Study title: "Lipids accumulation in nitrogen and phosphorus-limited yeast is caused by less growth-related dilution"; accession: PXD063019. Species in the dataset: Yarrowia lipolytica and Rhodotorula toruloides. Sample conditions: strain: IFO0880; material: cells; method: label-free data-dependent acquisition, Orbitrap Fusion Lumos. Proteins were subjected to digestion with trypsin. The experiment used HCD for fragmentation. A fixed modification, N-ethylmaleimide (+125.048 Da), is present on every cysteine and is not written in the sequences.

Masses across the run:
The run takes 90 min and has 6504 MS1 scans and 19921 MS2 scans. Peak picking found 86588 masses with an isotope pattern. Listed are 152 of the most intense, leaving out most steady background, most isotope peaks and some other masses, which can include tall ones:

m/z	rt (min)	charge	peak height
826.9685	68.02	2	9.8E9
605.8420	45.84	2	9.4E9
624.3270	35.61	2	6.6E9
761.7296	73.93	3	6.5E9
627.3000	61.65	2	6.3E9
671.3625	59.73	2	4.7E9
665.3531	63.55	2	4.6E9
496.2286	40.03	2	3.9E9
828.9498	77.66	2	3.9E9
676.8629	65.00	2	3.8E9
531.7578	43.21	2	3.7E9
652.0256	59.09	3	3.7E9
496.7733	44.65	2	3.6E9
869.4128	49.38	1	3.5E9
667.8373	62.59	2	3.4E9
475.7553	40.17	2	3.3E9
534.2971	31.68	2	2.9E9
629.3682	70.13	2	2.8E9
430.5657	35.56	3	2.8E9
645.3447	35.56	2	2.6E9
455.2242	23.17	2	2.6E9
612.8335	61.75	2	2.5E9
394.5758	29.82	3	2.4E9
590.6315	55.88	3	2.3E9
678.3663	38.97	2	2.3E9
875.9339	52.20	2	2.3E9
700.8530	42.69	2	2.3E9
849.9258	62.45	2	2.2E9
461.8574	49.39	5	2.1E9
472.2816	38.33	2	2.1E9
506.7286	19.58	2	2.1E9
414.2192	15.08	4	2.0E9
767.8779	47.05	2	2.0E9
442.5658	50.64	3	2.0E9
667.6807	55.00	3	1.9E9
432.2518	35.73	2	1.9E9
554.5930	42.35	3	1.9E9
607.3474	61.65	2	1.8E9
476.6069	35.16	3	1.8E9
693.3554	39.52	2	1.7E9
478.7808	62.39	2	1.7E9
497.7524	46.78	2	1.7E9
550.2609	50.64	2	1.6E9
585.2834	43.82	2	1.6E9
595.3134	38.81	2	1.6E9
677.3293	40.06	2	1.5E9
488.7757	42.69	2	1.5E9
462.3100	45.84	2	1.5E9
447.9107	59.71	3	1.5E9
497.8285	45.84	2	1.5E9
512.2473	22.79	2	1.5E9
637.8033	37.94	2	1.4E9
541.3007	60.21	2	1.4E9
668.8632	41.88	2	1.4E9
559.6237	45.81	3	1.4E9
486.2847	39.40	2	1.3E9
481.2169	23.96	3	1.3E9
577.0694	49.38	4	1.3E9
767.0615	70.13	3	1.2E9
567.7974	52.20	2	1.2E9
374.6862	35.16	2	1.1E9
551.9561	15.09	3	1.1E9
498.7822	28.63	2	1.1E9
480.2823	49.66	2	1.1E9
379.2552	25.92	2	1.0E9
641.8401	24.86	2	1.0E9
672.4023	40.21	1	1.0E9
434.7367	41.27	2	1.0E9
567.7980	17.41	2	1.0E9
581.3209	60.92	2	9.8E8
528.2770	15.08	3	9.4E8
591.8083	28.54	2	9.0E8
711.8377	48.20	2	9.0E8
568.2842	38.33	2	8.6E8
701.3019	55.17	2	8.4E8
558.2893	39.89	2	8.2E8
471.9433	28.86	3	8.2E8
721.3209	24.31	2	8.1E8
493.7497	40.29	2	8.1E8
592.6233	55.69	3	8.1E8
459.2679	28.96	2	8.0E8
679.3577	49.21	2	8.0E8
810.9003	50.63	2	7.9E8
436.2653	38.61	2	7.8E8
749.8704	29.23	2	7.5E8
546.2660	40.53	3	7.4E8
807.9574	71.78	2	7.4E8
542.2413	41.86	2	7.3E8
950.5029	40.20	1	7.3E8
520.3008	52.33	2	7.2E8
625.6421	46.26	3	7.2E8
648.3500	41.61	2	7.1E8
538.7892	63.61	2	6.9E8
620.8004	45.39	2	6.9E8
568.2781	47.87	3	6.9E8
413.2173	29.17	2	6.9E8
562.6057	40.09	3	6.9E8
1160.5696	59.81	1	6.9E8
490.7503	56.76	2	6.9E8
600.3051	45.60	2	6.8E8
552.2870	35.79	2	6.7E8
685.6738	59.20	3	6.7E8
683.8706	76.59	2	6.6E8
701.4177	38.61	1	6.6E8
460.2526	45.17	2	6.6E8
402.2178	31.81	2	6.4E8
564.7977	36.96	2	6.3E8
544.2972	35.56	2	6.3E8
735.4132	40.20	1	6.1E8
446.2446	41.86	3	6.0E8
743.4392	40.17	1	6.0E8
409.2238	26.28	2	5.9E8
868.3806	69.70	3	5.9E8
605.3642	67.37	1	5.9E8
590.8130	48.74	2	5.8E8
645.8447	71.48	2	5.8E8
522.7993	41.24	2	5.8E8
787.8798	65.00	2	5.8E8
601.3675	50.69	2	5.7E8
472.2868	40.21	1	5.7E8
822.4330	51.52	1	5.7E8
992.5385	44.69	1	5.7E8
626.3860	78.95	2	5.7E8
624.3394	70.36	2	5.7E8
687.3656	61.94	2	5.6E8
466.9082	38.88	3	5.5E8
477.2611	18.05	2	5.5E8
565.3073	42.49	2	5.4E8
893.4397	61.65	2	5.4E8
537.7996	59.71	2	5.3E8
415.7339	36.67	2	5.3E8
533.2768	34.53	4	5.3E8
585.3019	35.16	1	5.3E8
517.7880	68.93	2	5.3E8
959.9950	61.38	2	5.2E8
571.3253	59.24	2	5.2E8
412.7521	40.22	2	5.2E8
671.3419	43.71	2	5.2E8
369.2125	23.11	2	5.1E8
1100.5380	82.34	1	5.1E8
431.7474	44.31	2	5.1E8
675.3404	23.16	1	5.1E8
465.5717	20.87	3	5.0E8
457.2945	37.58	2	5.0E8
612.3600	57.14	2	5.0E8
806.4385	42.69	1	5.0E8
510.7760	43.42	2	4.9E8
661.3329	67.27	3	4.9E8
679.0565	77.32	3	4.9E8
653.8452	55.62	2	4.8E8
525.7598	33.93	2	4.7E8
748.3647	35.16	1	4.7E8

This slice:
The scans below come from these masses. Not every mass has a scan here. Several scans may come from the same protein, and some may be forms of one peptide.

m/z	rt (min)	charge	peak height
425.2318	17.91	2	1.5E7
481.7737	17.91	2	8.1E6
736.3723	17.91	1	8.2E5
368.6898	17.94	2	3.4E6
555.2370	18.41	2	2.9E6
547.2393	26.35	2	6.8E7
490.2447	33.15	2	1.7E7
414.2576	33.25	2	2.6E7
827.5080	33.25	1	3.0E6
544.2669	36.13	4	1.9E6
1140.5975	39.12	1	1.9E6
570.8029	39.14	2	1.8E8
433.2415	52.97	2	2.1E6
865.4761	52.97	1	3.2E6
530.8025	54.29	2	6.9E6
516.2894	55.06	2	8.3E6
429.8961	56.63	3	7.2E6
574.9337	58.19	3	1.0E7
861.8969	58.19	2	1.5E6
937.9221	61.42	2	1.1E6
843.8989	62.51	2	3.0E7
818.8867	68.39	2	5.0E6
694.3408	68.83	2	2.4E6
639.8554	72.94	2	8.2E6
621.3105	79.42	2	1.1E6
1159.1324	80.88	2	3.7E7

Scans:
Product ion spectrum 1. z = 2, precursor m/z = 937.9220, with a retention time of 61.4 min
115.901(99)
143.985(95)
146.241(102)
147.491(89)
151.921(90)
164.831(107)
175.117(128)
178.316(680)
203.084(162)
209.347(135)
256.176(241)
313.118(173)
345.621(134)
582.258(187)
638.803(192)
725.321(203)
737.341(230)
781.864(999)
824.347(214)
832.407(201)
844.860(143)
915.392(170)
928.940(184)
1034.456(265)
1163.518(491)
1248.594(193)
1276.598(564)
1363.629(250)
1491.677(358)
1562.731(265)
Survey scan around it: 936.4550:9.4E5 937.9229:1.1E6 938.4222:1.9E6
Call: VRPYNMASDEISQAMY
Estimated confidence: confident, 99%
Could also be: n/a
Peaks accounted for:
313.118: y2 +MY
256.176: b2 +VR
832.407: b7
1034.456: b9 +SD
1163.518: b10 +E
582.258: b10++
1276.598: b11 +I
638.803: b11++
1363.629: b12 +S
1491.677: b13 +Q
1562.731: b14 +A
781.864: b14++
824.347: y7-NH3
737.341: b13-H2O++
1248.594: a11
203.084: internal MA

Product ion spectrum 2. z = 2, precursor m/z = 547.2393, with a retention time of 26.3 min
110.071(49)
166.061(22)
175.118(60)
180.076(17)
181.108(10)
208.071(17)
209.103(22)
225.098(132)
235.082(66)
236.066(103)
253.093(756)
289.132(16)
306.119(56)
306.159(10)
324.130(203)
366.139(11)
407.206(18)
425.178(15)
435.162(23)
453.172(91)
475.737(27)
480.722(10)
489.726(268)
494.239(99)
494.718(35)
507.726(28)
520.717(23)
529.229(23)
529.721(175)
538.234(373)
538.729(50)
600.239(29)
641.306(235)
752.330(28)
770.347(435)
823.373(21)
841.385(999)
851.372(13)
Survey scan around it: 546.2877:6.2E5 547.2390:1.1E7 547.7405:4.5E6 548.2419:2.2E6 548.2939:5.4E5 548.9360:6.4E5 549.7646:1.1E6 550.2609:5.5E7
Call: DHAEFSTMR
Estimated confidence: confident, 99%
Could also be: n/a
Peaks accounted for:
175.118: y1 +R
306.159: y2 +M
407.206: y3 +T
494.239: y4 +S
641.306: y5 +F
770.347: y6 +E
841.385: y7 +A
489.726: y8++ +H
253.093: b2 +DH
324.130: b3 +A
453.172: b4 +E
600.239: b5 +F
289.132: y2-NH3
823.373: y7-H2O
480.722: y8-H2O++
235.082: b2-H2O
306.119: b3-H2O
435.162: b4-H2O
225.098: a2
425.178: a4
538.234: precursor-H2O++
538.729: precursor-NH3++
181.108: internal HA-CO
209.103: internal HA
110.071: immonium H

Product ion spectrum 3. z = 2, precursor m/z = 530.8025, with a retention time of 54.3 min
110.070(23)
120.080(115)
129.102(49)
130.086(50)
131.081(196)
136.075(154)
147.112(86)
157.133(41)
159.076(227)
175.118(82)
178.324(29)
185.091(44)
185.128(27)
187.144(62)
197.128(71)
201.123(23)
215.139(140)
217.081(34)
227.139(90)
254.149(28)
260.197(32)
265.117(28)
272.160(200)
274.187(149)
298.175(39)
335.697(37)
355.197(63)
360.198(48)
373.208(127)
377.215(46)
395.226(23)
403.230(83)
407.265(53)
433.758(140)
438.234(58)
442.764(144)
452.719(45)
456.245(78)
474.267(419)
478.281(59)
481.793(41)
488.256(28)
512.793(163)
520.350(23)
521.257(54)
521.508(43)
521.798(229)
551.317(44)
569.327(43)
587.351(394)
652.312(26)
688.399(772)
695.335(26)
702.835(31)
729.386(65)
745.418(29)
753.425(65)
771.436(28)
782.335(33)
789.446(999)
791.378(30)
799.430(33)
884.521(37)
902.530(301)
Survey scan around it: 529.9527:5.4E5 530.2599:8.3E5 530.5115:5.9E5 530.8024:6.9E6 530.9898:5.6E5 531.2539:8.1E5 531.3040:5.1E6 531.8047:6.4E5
Call: SALTTLAEVR
Estimated confidence: confident, 99%
Could also be: n/a
Peaks accounted for:
175.118: y1 +R
274.187: y2 +V
403.230: y3 +E
474.267: y4 +A
688.399: y6 +TL
789.446: y7 +T
395.226: y7++
902.530: y8 +L
159.076: b2 +SA
272.160: b3 +L
373.208: b4 +T
335.697: y6-H2O++
771.436: y7-H2O
884.521: y8-H2O
442.764: y8-H2O++
478.281: y9-H2O++
254.149: b3-H2O
355.197: b4-H2O
456.245: b5-H2O
569.327: b6-H2O
131.081: a2
521.798: precursor-H2O++
157.133: internal AL-CO
185.128: internal AL
187.144: internal LT-CO
197.128: internal LT-H2O
215.139: internal LT

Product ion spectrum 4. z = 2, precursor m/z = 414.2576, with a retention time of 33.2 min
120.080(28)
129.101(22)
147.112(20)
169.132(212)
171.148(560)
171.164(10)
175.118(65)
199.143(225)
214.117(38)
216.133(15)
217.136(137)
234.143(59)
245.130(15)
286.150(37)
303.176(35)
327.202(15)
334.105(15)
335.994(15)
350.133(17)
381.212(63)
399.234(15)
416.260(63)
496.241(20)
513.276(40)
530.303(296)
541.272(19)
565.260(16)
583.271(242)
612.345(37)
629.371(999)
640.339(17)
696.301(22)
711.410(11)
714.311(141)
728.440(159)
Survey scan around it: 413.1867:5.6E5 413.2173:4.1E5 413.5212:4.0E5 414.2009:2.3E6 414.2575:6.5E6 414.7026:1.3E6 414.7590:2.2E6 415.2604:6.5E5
Call: VVVNIQR
Estimated confidence: confident, 99%
Could also be: n/a
Peaks accounted for:
175.118: y1 +R
303.176: y2 +Q
416.260: y3 +I
530.303: y4 +N
629.371: y5 +V
728.440: y6 +V
199.143: b2 +VV
286.150: y2-NH3
399.234: y3-NH3
513.276: y4-NH3
612.345: y5-NH3
711.410: y6-NH3
171.148: a2
214.117: internal VN
327.202: internal VNI

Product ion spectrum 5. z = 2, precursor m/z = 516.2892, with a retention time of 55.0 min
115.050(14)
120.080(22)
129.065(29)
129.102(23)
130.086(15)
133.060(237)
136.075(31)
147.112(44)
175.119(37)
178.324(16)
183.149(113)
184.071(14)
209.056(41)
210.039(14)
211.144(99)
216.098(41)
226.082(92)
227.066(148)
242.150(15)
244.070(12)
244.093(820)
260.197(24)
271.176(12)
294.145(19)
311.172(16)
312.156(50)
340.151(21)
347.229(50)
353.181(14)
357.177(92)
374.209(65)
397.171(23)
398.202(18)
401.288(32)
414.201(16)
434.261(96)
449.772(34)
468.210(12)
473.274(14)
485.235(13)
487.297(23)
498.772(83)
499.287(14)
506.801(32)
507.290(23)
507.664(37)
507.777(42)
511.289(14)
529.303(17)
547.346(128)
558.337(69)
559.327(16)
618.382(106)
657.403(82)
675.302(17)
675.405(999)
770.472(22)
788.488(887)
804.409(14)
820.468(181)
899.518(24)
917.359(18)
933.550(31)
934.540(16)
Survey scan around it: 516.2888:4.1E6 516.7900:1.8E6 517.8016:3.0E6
Call: DQLGALSSLK
Estimated confidence: confident, 99%
Could also be: n/a
Peaks accounted for:
147.112: y1 +K
260.197: y2 +L
347.229: y3 +S
434.261: y4 +S
547.346: y5 +L
618.382: y6 +A
675.405: y7 +G
788.488: y8 +L
244.093: b2 +DQ
357.177: b3 +L
414.201: b4 +G
485.235: b5 +A
129.102: y1-H2O
130.086: y1-NH3
770.472: y8-H2O
899.518: y9-NH3
449.772: y9-H2O++
226.082: b2-H2O
227.066: b2-NH3
340.151: b3-NH3
397.171: b4-NH3
468.210: b5-NH3
216.098: a2
507.290: precursor-H2O++
507.777: precursor-NH3++
129.065: internal GA
242.150: internal QL

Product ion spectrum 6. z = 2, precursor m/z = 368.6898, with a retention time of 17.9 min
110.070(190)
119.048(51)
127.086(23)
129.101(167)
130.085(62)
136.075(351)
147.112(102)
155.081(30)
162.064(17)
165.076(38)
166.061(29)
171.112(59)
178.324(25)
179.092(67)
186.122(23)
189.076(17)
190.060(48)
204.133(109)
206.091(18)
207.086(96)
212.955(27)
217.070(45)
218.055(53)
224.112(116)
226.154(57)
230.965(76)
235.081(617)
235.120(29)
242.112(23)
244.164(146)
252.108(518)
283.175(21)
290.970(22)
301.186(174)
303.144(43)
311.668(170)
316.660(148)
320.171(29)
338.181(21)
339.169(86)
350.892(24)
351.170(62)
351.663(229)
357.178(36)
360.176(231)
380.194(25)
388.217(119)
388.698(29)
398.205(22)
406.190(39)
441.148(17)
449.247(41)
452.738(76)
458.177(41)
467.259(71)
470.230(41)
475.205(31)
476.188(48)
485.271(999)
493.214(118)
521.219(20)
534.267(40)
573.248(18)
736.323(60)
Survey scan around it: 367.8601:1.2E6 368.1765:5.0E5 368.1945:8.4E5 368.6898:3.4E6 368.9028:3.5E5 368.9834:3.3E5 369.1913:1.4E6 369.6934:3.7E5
Call: NHPSGPK
Estimated confidence: confident, 99%
Could also be: n/a
Peaks accounted for:
147.112: y1 +K
244.164: y2 +P
301.186: y3 +G
388.217: y4 +S
485.271: y5 +P
311.668: y6++ +H
252.108: b2 +NH
493.214: b5 +PSG
129.101: y1-H2O
130.085: y1-NH3
226.154: y2-H2O
283.175: y3-H2O
467.259: y5-H2O
235.081: b2-NH3
475.205: b5-H2O
476.188: b5-NH3
224.112: a2
360.176: precursor-NH3++
127.086: internal GP-CO
155.081: internal GP
235.120: internal HP
242.112: internal PSG
110.070: immonium H

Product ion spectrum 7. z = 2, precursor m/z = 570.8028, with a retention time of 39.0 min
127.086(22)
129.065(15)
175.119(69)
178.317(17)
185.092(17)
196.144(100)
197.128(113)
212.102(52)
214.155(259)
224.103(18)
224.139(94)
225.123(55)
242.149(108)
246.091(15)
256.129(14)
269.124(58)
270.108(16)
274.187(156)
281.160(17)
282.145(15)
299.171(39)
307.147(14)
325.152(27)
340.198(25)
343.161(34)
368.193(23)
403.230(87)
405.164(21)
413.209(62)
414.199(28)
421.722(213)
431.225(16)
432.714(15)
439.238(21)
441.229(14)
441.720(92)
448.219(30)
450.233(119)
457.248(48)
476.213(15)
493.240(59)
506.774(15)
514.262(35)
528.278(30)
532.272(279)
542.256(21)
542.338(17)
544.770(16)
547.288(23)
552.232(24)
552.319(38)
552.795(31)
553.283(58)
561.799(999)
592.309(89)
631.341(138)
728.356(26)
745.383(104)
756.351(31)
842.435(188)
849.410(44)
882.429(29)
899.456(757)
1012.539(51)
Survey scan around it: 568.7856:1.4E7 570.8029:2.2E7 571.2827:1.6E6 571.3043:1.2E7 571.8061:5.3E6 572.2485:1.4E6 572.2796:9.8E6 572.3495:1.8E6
Call: QLGPNVEEVR
Estimated confidence: confident, 99%
Could also be: n/a
Peaks accounted for:
175.119: y1 +R
274.187: y2 +V
403.230: y3 +E
532.272: y4 +E
631.341: y5 +V
745.383: y6 +N
842.435: y7 +P
421.722: y7++
899.456: y8 +G
450.233: y8++
1012.539: y9 +L
506.774: y9++
242.149: b2 +QL
299.171: b3 +G
514.262: y4-H2O
728.356: y6-NH3
413.209: y7-NH3++
882.429: y8-NH3
441.229: y8-H2O++
441.720: y8-NH3++
224.139: b2-H2O
225.123: b2-NH3
281.160: b3-H2O
282.145: b3-NH3
493.240: b5-NH3
592.309: b6-NH3
849.410: b8-H2O
214.155: a2
561.799: precursor-H2O++
212.102: internal PN
269.124: internal GPN
325.152: internal NVE-H2O
343.161: internal NVE
368.193: internal GPNV

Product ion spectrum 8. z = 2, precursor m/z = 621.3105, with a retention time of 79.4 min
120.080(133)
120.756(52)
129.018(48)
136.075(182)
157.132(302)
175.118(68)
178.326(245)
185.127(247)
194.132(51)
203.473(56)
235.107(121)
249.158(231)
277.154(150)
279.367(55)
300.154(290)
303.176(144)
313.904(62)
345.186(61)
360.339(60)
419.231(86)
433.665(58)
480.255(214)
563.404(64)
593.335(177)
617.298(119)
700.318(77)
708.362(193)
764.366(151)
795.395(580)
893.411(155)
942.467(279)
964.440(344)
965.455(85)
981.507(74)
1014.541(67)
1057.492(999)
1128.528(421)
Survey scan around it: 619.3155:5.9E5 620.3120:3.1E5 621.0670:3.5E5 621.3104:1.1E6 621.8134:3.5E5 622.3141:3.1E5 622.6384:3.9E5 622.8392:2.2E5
Call: IADFSDIFTGR
Estimated confidence: confident, 99%
Could also be: n/a
Peaks accounted for:
175.118: y1 +R
480.255: y4 +FTG
593.335: y5 +I
708.362: y6 +D
795.395: y7 +S
942.467: y8 +F
1057.492: y9 +D
1128.528: y10 +A
185.127: b2 +IA
300.154: b3 +D
157.132: a2
235.107: internal FS
120.080: immonium F

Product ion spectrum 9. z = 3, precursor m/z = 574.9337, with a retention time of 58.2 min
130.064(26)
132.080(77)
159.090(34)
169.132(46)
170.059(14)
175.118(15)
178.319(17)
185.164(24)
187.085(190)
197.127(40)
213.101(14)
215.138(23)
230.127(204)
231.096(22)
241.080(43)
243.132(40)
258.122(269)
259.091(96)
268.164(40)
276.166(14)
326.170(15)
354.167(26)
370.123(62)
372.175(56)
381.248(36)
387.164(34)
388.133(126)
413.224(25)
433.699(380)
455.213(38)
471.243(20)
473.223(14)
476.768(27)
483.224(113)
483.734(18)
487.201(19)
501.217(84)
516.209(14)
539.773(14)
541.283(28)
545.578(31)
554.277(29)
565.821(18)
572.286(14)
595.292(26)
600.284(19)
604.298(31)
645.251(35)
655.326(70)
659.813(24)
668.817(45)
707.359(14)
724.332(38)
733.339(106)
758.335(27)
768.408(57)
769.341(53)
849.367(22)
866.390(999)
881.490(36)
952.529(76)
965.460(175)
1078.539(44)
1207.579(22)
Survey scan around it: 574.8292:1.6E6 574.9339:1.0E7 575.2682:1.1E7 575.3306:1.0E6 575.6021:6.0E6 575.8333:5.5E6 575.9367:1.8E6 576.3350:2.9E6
Call: AWEEEIVPCQHTR
Estimated confidence: confident, 99%
Could also be: n/a
Peaks accounted for:
175.118: y1 +R
276.166: y2 +T
413.224: y3 +H
541.283: y4 +Q
769.341: y5 +C
866.390: y6 +P
433.699: y6++
965.460: y7 +V
1078.539: y8 +I
539.773: y8++
1207.579: y9 +E
604.298: y9++
668.817: y10++ +E
733.339: y11++ +E
258.122: b2 +AW
387.164: b3 +E
516.209: b4 +E
645.251: b5 +E
758.335: b6 +I
849.367: y6-NH3
595.292: y9-H2O++
659.813: y10-H2O++
230.127: a2
169.132: internal VP-CO
197.127: internal VP
215.138: internal EI-CO
231.096: internal EE-CO
241.080: internal EE-H2O
243.132: internal EI
259.091: internal EE
354.167: internal EEI-H2O
370.123: internal EEE-H2O
372.175: internal EEI
388.133: internal EEE
471.243: internal EEIV
501.217: internal EEEI
159.090: immonium W

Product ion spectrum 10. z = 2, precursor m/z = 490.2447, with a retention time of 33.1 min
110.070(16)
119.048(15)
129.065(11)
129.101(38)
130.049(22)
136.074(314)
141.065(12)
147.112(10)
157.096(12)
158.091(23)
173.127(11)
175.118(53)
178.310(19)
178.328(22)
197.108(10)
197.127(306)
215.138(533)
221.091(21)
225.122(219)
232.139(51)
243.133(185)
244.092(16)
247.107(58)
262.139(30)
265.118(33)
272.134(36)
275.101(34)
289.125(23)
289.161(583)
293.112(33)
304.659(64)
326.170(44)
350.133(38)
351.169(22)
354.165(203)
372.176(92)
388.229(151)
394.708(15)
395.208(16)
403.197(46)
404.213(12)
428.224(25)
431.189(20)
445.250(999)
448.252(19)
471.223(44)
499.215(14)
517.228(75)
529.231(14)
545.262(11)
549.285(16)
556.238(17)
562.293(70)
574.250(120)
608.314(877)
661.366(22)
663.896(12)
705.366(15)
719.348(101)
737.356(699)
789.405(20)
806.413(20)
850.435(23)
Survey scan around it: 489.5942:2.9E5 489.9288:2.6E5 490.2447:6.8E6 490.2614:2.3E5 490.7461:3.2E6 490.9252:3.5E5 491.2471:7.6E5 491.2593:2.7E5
Call: ELEYGVGGR
Estimated confidence: confident, 99%
Could also be: n/a
Peaks accounted for:
175.118: y1 +R
232.139: y2 +G
289.161: y3 +G
388.229: y4 +V
445.250: y5 +G
608.314: y6 +Y
304.659: y6++
737.356: y7 +E
850.435: y8 +L
243.133: b2 +EL
372.176: b3 +E
158.091: y1-NH3
272.134: y3-NH3
428.224: y5-NH3
719.348: y7-H2O
225.122: b2-H2O
354.165: b3-H2O
517.228: b4-H2O
574.250: b5-H2O
215.138: a2
129.101: internal GV-CO
157.096: internal GV
221.091: internal YG
265.118: internal EY-CO
275.101: internal EY-H2O
293.112: internal EY
350.133: internal EYG
136.074: immonium Y
Likely also present: SPNHLGVTVNATTR, 3+, precursor 489.59. Ions: y4 448.252, y5 562.293, b7 705.366, b8 806.413

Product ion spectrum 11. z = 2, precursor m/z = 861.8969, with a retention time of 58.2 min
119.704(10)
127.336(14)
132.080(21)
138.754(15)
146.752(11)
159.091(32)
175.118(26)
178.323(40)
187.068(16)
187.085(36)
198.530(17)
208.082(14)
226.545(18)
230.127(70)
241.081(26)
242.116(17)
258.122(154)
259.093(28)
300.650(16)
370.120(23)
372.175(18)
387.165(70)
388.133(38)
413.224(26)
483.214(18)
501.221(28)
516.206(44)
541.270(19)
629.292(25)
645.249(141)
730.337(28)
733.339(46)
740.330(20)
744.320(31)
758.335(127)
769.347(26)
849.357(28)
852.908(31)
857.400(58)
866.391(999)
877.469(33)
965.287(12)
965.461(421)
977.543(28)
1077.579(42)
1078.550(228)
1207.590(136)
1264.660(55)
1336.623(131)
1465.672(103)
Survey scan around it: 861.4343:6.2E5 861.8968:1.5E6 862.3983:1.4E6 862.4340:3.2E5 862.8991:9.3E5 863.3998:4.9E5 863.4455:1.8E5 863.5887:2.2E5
Same neutral mass as scan 9, at another charge and at about the same time. The peaks in common include scan 9's y1, y3, y5, y6, y7, y8, y9 and y11++.
Call: AWEEEIVPCQHTR
Estimated confidence: confident, 99%
Could also be: n/a
Peaks accounted for:
175.118: y1 +R
413.224: y3 +HT
769.347: y5 +CQ
866.391: y6 +P
965.461: y7 +V
1078.550: y8 +I
1207.590: y9 +E
1336.623: y10 +E
1465.672: y11 +E
733.339: y11++
258.122: b2 +AW
387.165: b3 +E
516.206: b4 +E
645.249: b5 +E
758.335: b6 +I
857.400: b7 +V
849.357: y6-NH3
740.330: b6-H2O
230.127: a2
730.337: a6
241.081: internal EE-H2O
259.093: internal EE
372.175: internal EEI
388.133: internal EEE
501.221: internal EEEI
159.091: immonium W

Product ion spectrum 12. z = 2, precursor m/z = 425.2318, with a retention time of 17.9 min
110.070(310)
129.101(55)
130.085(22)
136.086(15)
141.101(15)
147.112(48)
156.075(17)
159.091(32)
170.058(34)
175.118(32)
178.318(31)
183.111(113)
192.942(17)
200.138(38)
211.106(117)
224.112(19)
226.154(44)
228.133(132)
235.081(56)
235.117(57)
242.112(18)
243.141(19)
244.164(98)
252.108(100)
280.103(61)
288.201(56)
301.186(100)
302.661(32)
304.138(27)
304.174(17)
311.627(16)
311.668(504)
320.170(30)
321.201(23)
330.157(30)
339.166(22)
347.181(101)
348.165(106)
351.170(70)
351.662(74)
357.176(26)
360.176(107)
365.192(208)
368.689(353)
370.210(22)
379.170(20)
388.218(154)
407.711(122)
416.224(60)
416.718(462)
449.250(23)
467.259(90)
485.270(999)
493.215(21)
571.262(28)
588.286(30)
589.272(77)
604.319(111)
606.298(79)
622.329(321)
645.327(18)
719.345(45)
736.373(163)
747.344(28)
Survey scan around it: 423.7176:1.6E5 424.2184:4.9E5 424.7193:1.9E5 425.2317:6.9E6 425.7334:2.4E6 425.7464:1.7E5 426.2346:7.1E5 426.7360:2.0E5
Relative to scan 6, this peptide measures about 113.08 Da heavier. The two peak together, so the shorter may have broken off the longer in the ion source. Shared peaks include scan 6's y1, y2, y3, y4, y5 and y6++. Moved by the same mass: scan 6's b2 to 365.192 (b3 here), b5 to 606.298 (b6 here).
Call: LNHPSGPK
Estimated confidence: confident, 99%
Could also be: n/a
Peaks accounted for:
147.112: y1 +K
244.164: y2 +P
301.186: y3 +G
388.218: y4 +S
485.270: y5 +P
243.141: y5++
622.329: y6 +H
311.668: y6++
736.373: y7 +N
368.689: y7++
228.133: b2 +LN
365.192: b3 +H
606.298: b6 +PSG
129.101: y1-H2O
130.085: y1-NH3
226.154: y2-H2O
370.210: y4-H2O
467.259: y5-H2O
604.319: y6-H2O
302.661: y6-H2O++
719.345: y7-NH3
360.176: y7-NH3++
211.106: b2-NH3
347.181: b3-H2O
348.165: b3-NH3
588.286: b6-H2O
589.272: b6-NH3
200.138: a2
416.224: precursor-H2O++
416.718: precursor-NH3++
224.112: internal NH-CO
235.117: internal HP
242.112: internal PSG
252.108: internal NH
339.166: internal PSGP
379.170: internal HPSG
110.070: immonium H

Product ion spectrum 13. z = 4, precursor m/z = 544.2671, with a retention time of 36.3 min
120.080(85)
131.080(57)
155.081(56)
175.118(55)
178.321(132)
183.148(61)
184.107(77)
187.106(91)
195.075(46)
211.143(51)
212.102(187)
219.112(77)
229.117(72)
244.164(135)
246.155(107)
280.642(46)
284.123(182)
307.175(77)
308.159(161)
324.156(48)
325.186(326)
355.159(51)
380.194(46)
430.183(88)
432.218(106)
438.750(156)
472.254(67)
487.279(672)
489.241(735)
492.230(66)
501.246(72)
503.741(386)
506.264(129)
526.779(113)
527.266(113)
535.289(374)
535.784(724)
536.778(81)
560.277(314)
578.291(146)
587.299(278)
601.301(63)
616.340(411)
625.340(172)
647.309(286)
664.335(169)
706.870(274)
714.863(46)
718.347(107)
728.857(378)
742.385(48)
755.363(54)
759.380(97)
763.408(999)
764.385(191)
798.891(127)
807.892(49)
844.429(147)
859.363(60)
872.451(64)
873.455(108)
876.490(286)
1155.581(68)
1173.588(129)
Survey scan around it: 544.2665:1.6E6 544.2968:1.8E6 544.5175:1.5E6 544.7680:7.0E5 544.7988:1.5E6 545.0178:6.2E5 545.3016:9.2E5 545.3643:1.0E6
Call: KREVMDIEATPGEASAGGEAR
Estimated confidence: confident, 99%
Could also be: n/a
Peaks accounted for:
175.118: y1 +R
246.155: y2 +A
432.218: y4 +GE
489.241: y5 +G
560.277: y6 +A
280.642: y6++
647.309: y7 +S
324.156: y7++
718.347: y8 +A
759.380: b6
380.194: b6++
536.778: b9++ +IEA
1173.588: b10 +T
587.299: b10++
664.335: b12++ +PG
728.857: b13++ +E
807.892: b15++ +AS
492.230: y11-H2O++
1155.581: b10-H2O
578.291: b10-H2O++
755.363: b14-H2O++
798.891: b15-H2O++
284.123: internal PGE
355.159: internal PGEA

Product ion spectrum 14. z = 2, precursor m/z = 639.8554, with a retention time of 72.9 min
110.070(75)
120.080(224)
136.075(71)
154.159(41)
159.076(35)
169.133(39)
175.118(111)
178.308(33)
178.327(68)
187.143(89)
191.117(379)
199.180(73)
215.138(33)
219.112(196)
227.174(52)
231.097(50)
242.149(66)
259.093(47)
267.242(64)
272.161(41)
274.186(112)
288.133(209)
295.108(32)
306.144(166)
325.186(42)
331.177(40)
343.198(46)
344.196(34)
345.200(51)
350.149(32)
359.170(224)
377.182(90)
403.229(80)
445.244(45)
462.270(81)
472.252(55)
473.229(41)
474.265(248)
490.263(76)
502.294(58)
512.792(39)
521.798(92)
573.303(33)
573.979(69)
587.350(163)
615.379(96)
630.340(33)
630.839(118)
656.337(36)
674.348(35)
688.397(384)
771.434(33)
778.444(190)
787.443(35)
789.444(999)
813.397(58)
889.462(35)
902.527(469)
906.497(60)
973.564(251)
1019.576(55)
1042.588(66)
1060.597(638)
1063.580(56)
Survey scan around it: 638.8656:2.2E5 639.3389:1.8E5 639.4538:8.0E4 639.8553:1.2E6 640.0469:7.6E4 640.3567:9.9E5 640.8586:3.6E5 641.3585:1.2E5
Against scan 3, this peptide measures about 218.11 Da heavier. Recurring here: scan 3's y1, y2, y3, y4, y6, y7 and y8. Shifted by that mass: scan 3's b2 to 377.182 (b4 here), b3 to 490.263 (b5 here).
Call: AFSALTTLAEVR
Estimated confidence: confident, 99%
Could also be: n/a
Peaks accounted for:
175.118: y1 +R
274.186: y2 +V
403.229: y3 +E
474.265: y4 +A
587.350: y5 +L
688.397: y6 +T
789.444: y7 +T
902.527: y8 +L
973.564: y9 +A
1060.597: y10 +S
219.112: b2 +AF
306.144: b3 +S
377.182: b4 +A
490.263: b5 +L
771.434: y7-H2O
1042.588: y10-H2O
521.798: y10-H2O++
288.133: b3-H2O
359.170: b4-H2O
472.252: b5-H2O
573.303: b6-H2O
674.348: b7-H2O
191.117: a2
462.270: a5
159.076: internal SA
187.143: internal LT-CO
215.138: internal LT
272.161: internal SAL
120.080: immonium F

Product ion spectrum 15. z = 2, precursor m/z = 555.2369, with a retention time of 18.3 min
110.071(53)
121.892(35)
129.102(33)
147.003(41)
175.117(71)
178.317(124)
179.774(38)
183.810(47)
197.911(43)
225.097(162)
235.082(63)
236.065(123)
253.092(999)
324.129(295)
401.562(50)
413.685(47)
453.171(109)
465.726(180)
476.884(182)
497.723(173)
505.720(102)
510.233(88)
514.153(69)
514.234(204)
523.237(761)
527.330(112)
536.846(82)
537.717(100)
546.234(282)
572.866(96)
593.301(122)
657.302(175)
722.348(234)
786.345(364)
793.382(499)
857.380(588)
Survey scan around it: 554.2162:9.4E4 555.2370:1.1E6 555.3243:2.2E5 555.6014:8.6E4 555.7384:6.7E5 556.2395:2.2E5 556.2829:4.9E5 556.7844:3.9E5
Against scan 2, the neutral mass is about 16.00 Da heavier. Shared peaks include that scan's b2, b3, b4 and y1. Moved by the same mass, divided by the ion's charge: scan 2's y4 to 510.233, y5 to 657.302, y6 to 786.345, y7 to 857.380, y8++ to 497.723.
Call: DHAEFSTM[+15.9949]R
Estimated confidence: confident, 99%
Could also be: n/a
Peaks accounted for:
175.117: y1 +R
510.233: y4 +STM[+15.9949]
657.302: y5 +F
786.345: y6 +E
857.380: y7 +A
497.723: y8++ +H
253.092: b2 +DH
324.129: b3 +A
453.171: b4 +E
593.301: y5-CH4SO
722.348: y6-CH4SO
793.382: y7-CH4SO
465.726: y8-CH4SO++
235.082: b2-H2O
225.097: a2
523.237: precursor-CH4SO++
546.234: precursor-H2O++
110.071: immonium H

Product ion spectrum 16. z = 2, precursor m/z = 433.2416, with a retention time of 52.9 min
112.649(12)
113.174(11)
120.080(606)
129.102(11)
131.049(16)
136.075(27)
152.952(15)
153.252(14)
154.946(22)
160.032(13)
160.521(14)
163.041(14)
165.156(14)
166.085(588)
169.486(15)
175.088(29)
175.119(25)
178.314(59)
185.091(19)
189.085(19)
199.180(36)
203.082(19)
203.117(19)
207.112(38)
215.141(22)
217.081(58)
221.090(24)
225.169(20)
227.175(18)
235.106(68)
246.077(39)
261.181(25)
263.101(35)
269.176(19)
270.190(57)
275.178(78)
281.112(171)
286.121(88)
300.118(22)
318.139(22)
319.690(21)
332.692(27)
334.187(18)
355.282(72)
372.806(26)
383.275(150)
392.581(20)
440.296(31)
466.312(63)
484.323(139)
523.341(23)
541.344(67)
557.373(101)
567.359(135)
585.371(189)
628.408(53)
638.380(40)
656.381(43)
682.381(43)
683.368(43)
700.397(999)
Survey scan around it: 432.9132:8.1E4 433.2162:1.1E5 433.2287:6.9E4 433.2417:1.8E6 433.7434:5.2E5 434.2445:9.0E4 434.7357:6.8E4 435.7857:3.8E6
Call: RLITTDF
Estimated confidence: probable, 95%
Could also be: n/a
Peaks accounted for:
166.085: y1 +F
281.112: y2 +D
270.190: b2 +RL
383.275: b3 +I
484.323: b4 +T
585.371: b5 +T
700.397: b6 +D
263.101: y2-H2O
466.312: b4-H2O
567.359: b5-H2O
682.381: b6-H2O
683.368: b6-NH3
355.282: a3
557.373: a5
189.085: internal TD-CO
199.180: internal LI-CO
217.081: internal TD
227.175: internal LI
120.080: immonium F

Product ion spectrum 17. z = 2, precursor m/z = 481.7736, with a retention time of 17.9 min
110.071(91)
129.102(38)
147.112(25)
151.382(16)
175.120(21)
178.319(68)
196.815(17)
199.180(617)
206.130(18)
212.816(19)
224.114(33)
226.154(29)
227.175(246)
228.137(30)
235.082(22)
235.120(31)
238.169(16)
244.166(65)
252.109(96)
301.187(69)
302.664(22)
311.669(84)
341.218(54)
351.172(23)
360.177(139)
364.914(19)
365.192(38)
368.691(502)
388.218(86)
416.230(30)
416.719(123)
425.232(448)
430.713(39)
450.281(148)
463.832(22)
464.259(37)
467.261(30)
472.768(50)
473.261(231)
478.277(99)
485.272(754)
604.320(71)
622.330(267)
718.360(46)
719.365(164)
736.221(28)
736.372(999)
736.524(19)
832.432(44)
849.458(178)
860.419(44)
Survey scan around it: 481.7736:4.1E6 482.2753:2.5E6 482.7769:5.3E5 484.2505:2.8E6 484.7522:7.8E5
Relative to scan 12, the neutral mass is about 113.08 Da heavier. The two peak together, so the shorter may have broken off the longer in the ion source. Shared peaks include scan 12's y2, y3, y4, y5, y6, y6++, y7 and y7++. Shifted by that mass: that scan's b2 to 341.218 (b3 here), b3 to 478.277 (b4 here).
Call: LLNHPSGPK
Estimated confidence: confident, 99%
Could also be: n/a
Peaks accounted for:
147.112: y1 +K
244.166: y2 +P
301.187: y3 +G
388.218: y4 +S
485.272: y5 +P
622.330: y6 +H
311.669: y6++
736.372: y7 +N
368.691: y7++
849.458: y8 +L
425.232: y8++
227.175: b2 +LL
341.218: b3 +N
478.277: b4 +H
129.102: y1-H2O
226.154: y2-H2O
467.261: y5-H2O
604.320: y6-H2O
302.664: y6-H2O++
718.360: y7-H2O
360.177: y7-NH3++
832.432: y8-NH3
416.230: y8-H2O++
416.719: y8-NH3++
199.180: a2
450.281: a4
472.768: precursor-H2O++
473.261: precursor-NH3++
224.114: internal NH-CO
235.120: internal HP
252.109: internal NH
365.192: internal LNH
110.071: immonium H

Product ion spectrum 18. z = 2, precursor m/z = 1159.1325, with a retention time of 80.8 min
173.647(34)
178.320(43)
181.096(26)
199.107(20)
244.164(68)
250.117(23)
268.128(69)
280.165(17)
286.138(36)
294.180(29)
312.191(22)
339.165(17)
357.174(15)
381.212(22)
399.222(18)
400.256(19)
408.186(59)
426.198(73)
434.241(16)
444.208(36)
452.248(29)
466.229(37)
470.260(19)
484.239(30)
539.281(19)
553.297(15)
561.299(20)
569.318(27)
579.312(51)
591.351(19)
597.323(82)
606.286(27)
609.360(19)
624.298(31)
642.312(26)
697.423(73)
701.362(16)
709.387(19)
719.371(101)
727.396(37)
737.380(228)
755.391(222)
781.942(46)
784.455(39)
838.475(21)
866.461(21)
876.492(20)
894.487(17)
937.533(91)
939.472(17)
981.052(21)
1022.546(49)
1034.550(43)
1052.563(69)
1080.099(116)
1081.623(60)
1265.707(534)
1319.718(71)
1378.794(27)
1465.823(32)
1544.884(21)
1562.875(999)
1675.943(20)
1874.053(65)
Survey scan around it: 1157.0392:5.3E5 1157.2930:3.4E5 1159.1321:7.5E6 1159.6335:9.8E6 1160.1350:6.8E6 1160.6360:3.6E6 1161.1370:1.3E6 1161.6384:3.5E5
Call: SAPTSPTIPSIPSPSLSPSLGVPK
Estimated confidence: confident, 99%
Could also be: n/a
Peaks accounted for:
244.164: y2 +PK
400.256: y4 +GV
697.423: y7 +PSL
784.455: y8 +S
1081.623: y11 +PSL
1265.707: y13 +PS
1378.794: y14 +I
1465.823: y15 +S
1562.875: y16 +P
781.942: y16++
1675.943: y17 +I
838.475: y17++
1874.053: y19 +PT
937.533: y19++
981.052: y20++ +S
1080.099: y22++ +PT
357.174: b4
444.208: b5 +S
642.312: b7 +PT
755.391: b8 +I
939.472: b10 +PS
1052.563: b11 +I
339.165: b4-H2O
426.198: b5-H2O
624.298: b7-H2O
737.380: b8-H2O
1034.550: b11-H2O
727.396: a8
181.096: internal PT-H2O
199.107: internal PT
268.128: internal PTS-H2O
286.138: internal PTS
294.180: internal PTI-H2O
312.191: internal PTI
399.222: internal SPTI
484.239: internal PTSPT
579.312: internal PSIPSP
597.323: internal PTSPTI
609.360: internal PTIPSI

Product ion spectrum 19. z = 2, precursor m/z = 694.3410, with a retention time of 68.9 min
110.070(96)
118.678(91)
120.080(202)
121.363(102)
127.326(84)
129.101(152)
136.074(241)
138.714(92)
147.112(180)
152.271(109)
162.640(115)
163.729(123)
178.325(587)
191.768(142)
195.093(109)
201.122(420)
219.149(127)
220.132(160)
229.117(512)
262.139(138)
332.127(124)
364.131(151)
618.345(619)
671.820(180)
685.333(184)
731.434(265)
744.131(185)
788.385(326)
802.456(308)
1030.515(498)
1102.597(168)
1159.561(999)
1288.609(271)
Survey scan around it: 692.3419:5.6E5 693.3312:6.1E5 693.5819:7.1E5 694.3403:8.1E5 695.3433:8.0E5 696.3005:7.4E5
Call: VEECALGSVLDK
Estimated confidence: confident, 99%
Could also be: n/a
Peaks accounted for:
147.112: y1 +K
262.139: y2 +D
618.345: y6
731.434: y7 +L
802.456: y8 +A
1030.515: y9 +C
1159.561: y10 +E
1288.609: y11 +E
229.117: b2 +VE
129.101: y1-H2O
201.122: a2
685.333: precursor-H2O++

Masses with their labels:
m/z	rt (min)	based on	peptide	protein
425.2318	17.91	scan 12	LNHPSGPK	BY PROTMAP: gi|647394793|emb|CDR36027.1| RHTO0S01e12574g1_1 [Rhodosporidium toruloides] (A0A0K3C9X5)
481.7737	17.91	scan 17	LLNHPSGPK	BY PROTMAP: gi|647394793|emb|CDR36027.1| RHTO0S01e12574g1_1 [Rhodosporidium toruloides] (A0A0K3C9X5)
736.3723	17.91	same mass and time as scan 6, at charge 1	NHPSGPK	BY PROTMAP: gi|647394793|emb|CDR36027.1| RHTO0S01e12574g1_1 [Rhodosporidium toruloides] (A0A0K3C9X5)
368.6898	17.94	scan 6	NHPSGPK	BY PROTMAP: gi|647394793|emb|CDR36027.1| RHTO0S01e12574g1_1 [Rhodosporidium toruloides] (A0A0K3C9X5)
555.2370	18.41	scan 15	DHAEFSTM[+15.9949]R	Ubiquitin carboxyl-terminal hydrolase (A0A0K3CHM8)
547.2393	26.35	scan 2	DHAEFSTMR	Ubiquitin carboxyl-terminal hydrolase (A0A0K3CHM8)
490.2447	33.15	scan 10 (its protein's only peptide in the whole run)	ELEYGVGGR	Mitogen-activated protein kinase (A0A2T0A9Q7) (rests on one peptide)
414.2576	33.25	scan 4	VVVNIQR	Ubiquitin carboxyl-terminal hydrolase (A0A0K3CHM8)
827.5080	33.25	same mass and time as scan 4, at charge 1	VVVNIQR	Ubiquitin carboxyl-terminal hydrolase (A0A0K3CHM8)
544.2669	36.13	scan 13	KREVMDIEATPGEASAGGEAR	Ubiquitin carboxyl-terminal hydrolase (A0A0K3CHM8)
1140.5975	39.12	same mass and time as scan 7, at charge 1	QLGPNVEEVR	BY PROTMAP: gi|342320572|gb|EGU12512.1| putative Ran GTPase activator [Rhodotorula glutinis ATCC 204091] (A0A0K3CDJ9)
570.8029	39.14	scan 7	QLGPNVEEVR	BY PROTMAP: gi|342320572|gb|EGU12512.1| putative Ran GTPase activator [Rhodotorula glutinis ATCC 204091] (A0A0K3CDJ9)
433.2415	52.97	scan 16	RLITTDF	Translation initiation factor eIF2B subunit gamma (A0A0K3CAC8)
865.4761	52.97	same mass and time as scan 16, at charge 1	RLITTDF	Translation initiation factor eIF2B subunit gamma (A0A0K3CAC8)
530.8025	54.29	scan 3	SALTTLAEVR	BY PROTMAP: gi|342320572|gb|EGU12512.1| putative Ran GTPase activator [Rhodotorula glutinis ATCC 204091] (A0A0K3CDJ9)
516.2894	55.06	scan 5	DQLGALSSLK	Translation initiation factor eIF2B subunit gamma (A0A0K3CAC8)
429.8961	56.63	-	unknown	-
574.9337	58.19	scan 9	AWEEEIVPCQHTR	Ubiquitin carboxyl-terminal hydrolase (A0A0K3CHM8)
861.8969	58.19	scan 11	AWEEEIVPCQHTR	Ubiquitin carboxyl-terminal hydrolase (A0A0K3CHM8)
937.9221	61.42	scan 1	VRPYNMASDEISQAMY	BY PROTMAP: gi|647394793|emb|CDR36027.1| RHTO0S01e12574g1_1 [Rhodosporidium toruloides] (A0A0K3C9X5)
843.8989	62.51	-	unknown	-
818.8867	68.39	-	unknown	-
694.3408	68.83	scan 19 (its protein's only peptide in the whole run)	VEECALGSVLDK	Elongator complex protein 5 (A0A0K3CI83) (rests on one peptide)
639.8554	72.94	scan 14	AFSALTTLAEVR	BY PROTMAP: gi|342320572|gb|EGU12512.1| putative Ran GTPase activator [Rhodotorula glutinis ATCC 204091] (A0A0K3CDJ9)
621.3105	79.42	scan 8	IADFSDIFTGR	BY PROTMAP: gi|342320572|gb|EGU12512.1| putative Ran GTPase activator [Rhodotorula glutinis ATCC 204091] (A0A0K3CDJ9)
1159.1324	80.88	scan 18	SAPTSPTIPSIPSPSLSPSLGVPK	BY PROTMAP: gi|647394793|emb|CDR36027.1| RHTO0S01e12574g1_1 [Rhodosporidium toruloides] (A0A0K3C9X5)

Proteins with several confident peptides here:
- Scans 1, 6, 12, 17 and 18: 5 peptides of BY PROTMAP: gi|647394793|emb|CDR36027.1| RHTO0S01e12574g1_1 [Rhodosporidium toruloides] (FGENESH: predicted gene_2.345, A0A0K3C9X5). These scans cover residues 279-302, 1177-1185 and 1290-1305 of its 1321 residues.
- Scans 2, 4, 9, 11, 13 and 15: 4 peptides of Ubiquitin carboxyl-terminal hydrolase (FGENESH: predicted gene_7.236, A0A0K3CHM8). These scans cover residues 75-81, 168-180, 423-431 and 496-516 of its 840 residues.
- Scans 3, 7, 8 and 14: 4 peptides of BY PROTMAP: gi|342320572|gb|EGU12512.1| putative Ran GTPase activator [Rhodotorula glutinis ATCC 204091] (FGENESH: predicted gene_7.25, A0A0K3CDJ9). These scans cover residues 27-36, 62-72 and 191-202 of its 404 residues.
- Scans 5 and 16: 2 peptides of Translation initiation factor eIF2B subunit gamma (FGENESH: predicted gene_3.120, A0A0K3CAC8). These scans cover residues 149-155 and 306-315 of its 553 residues.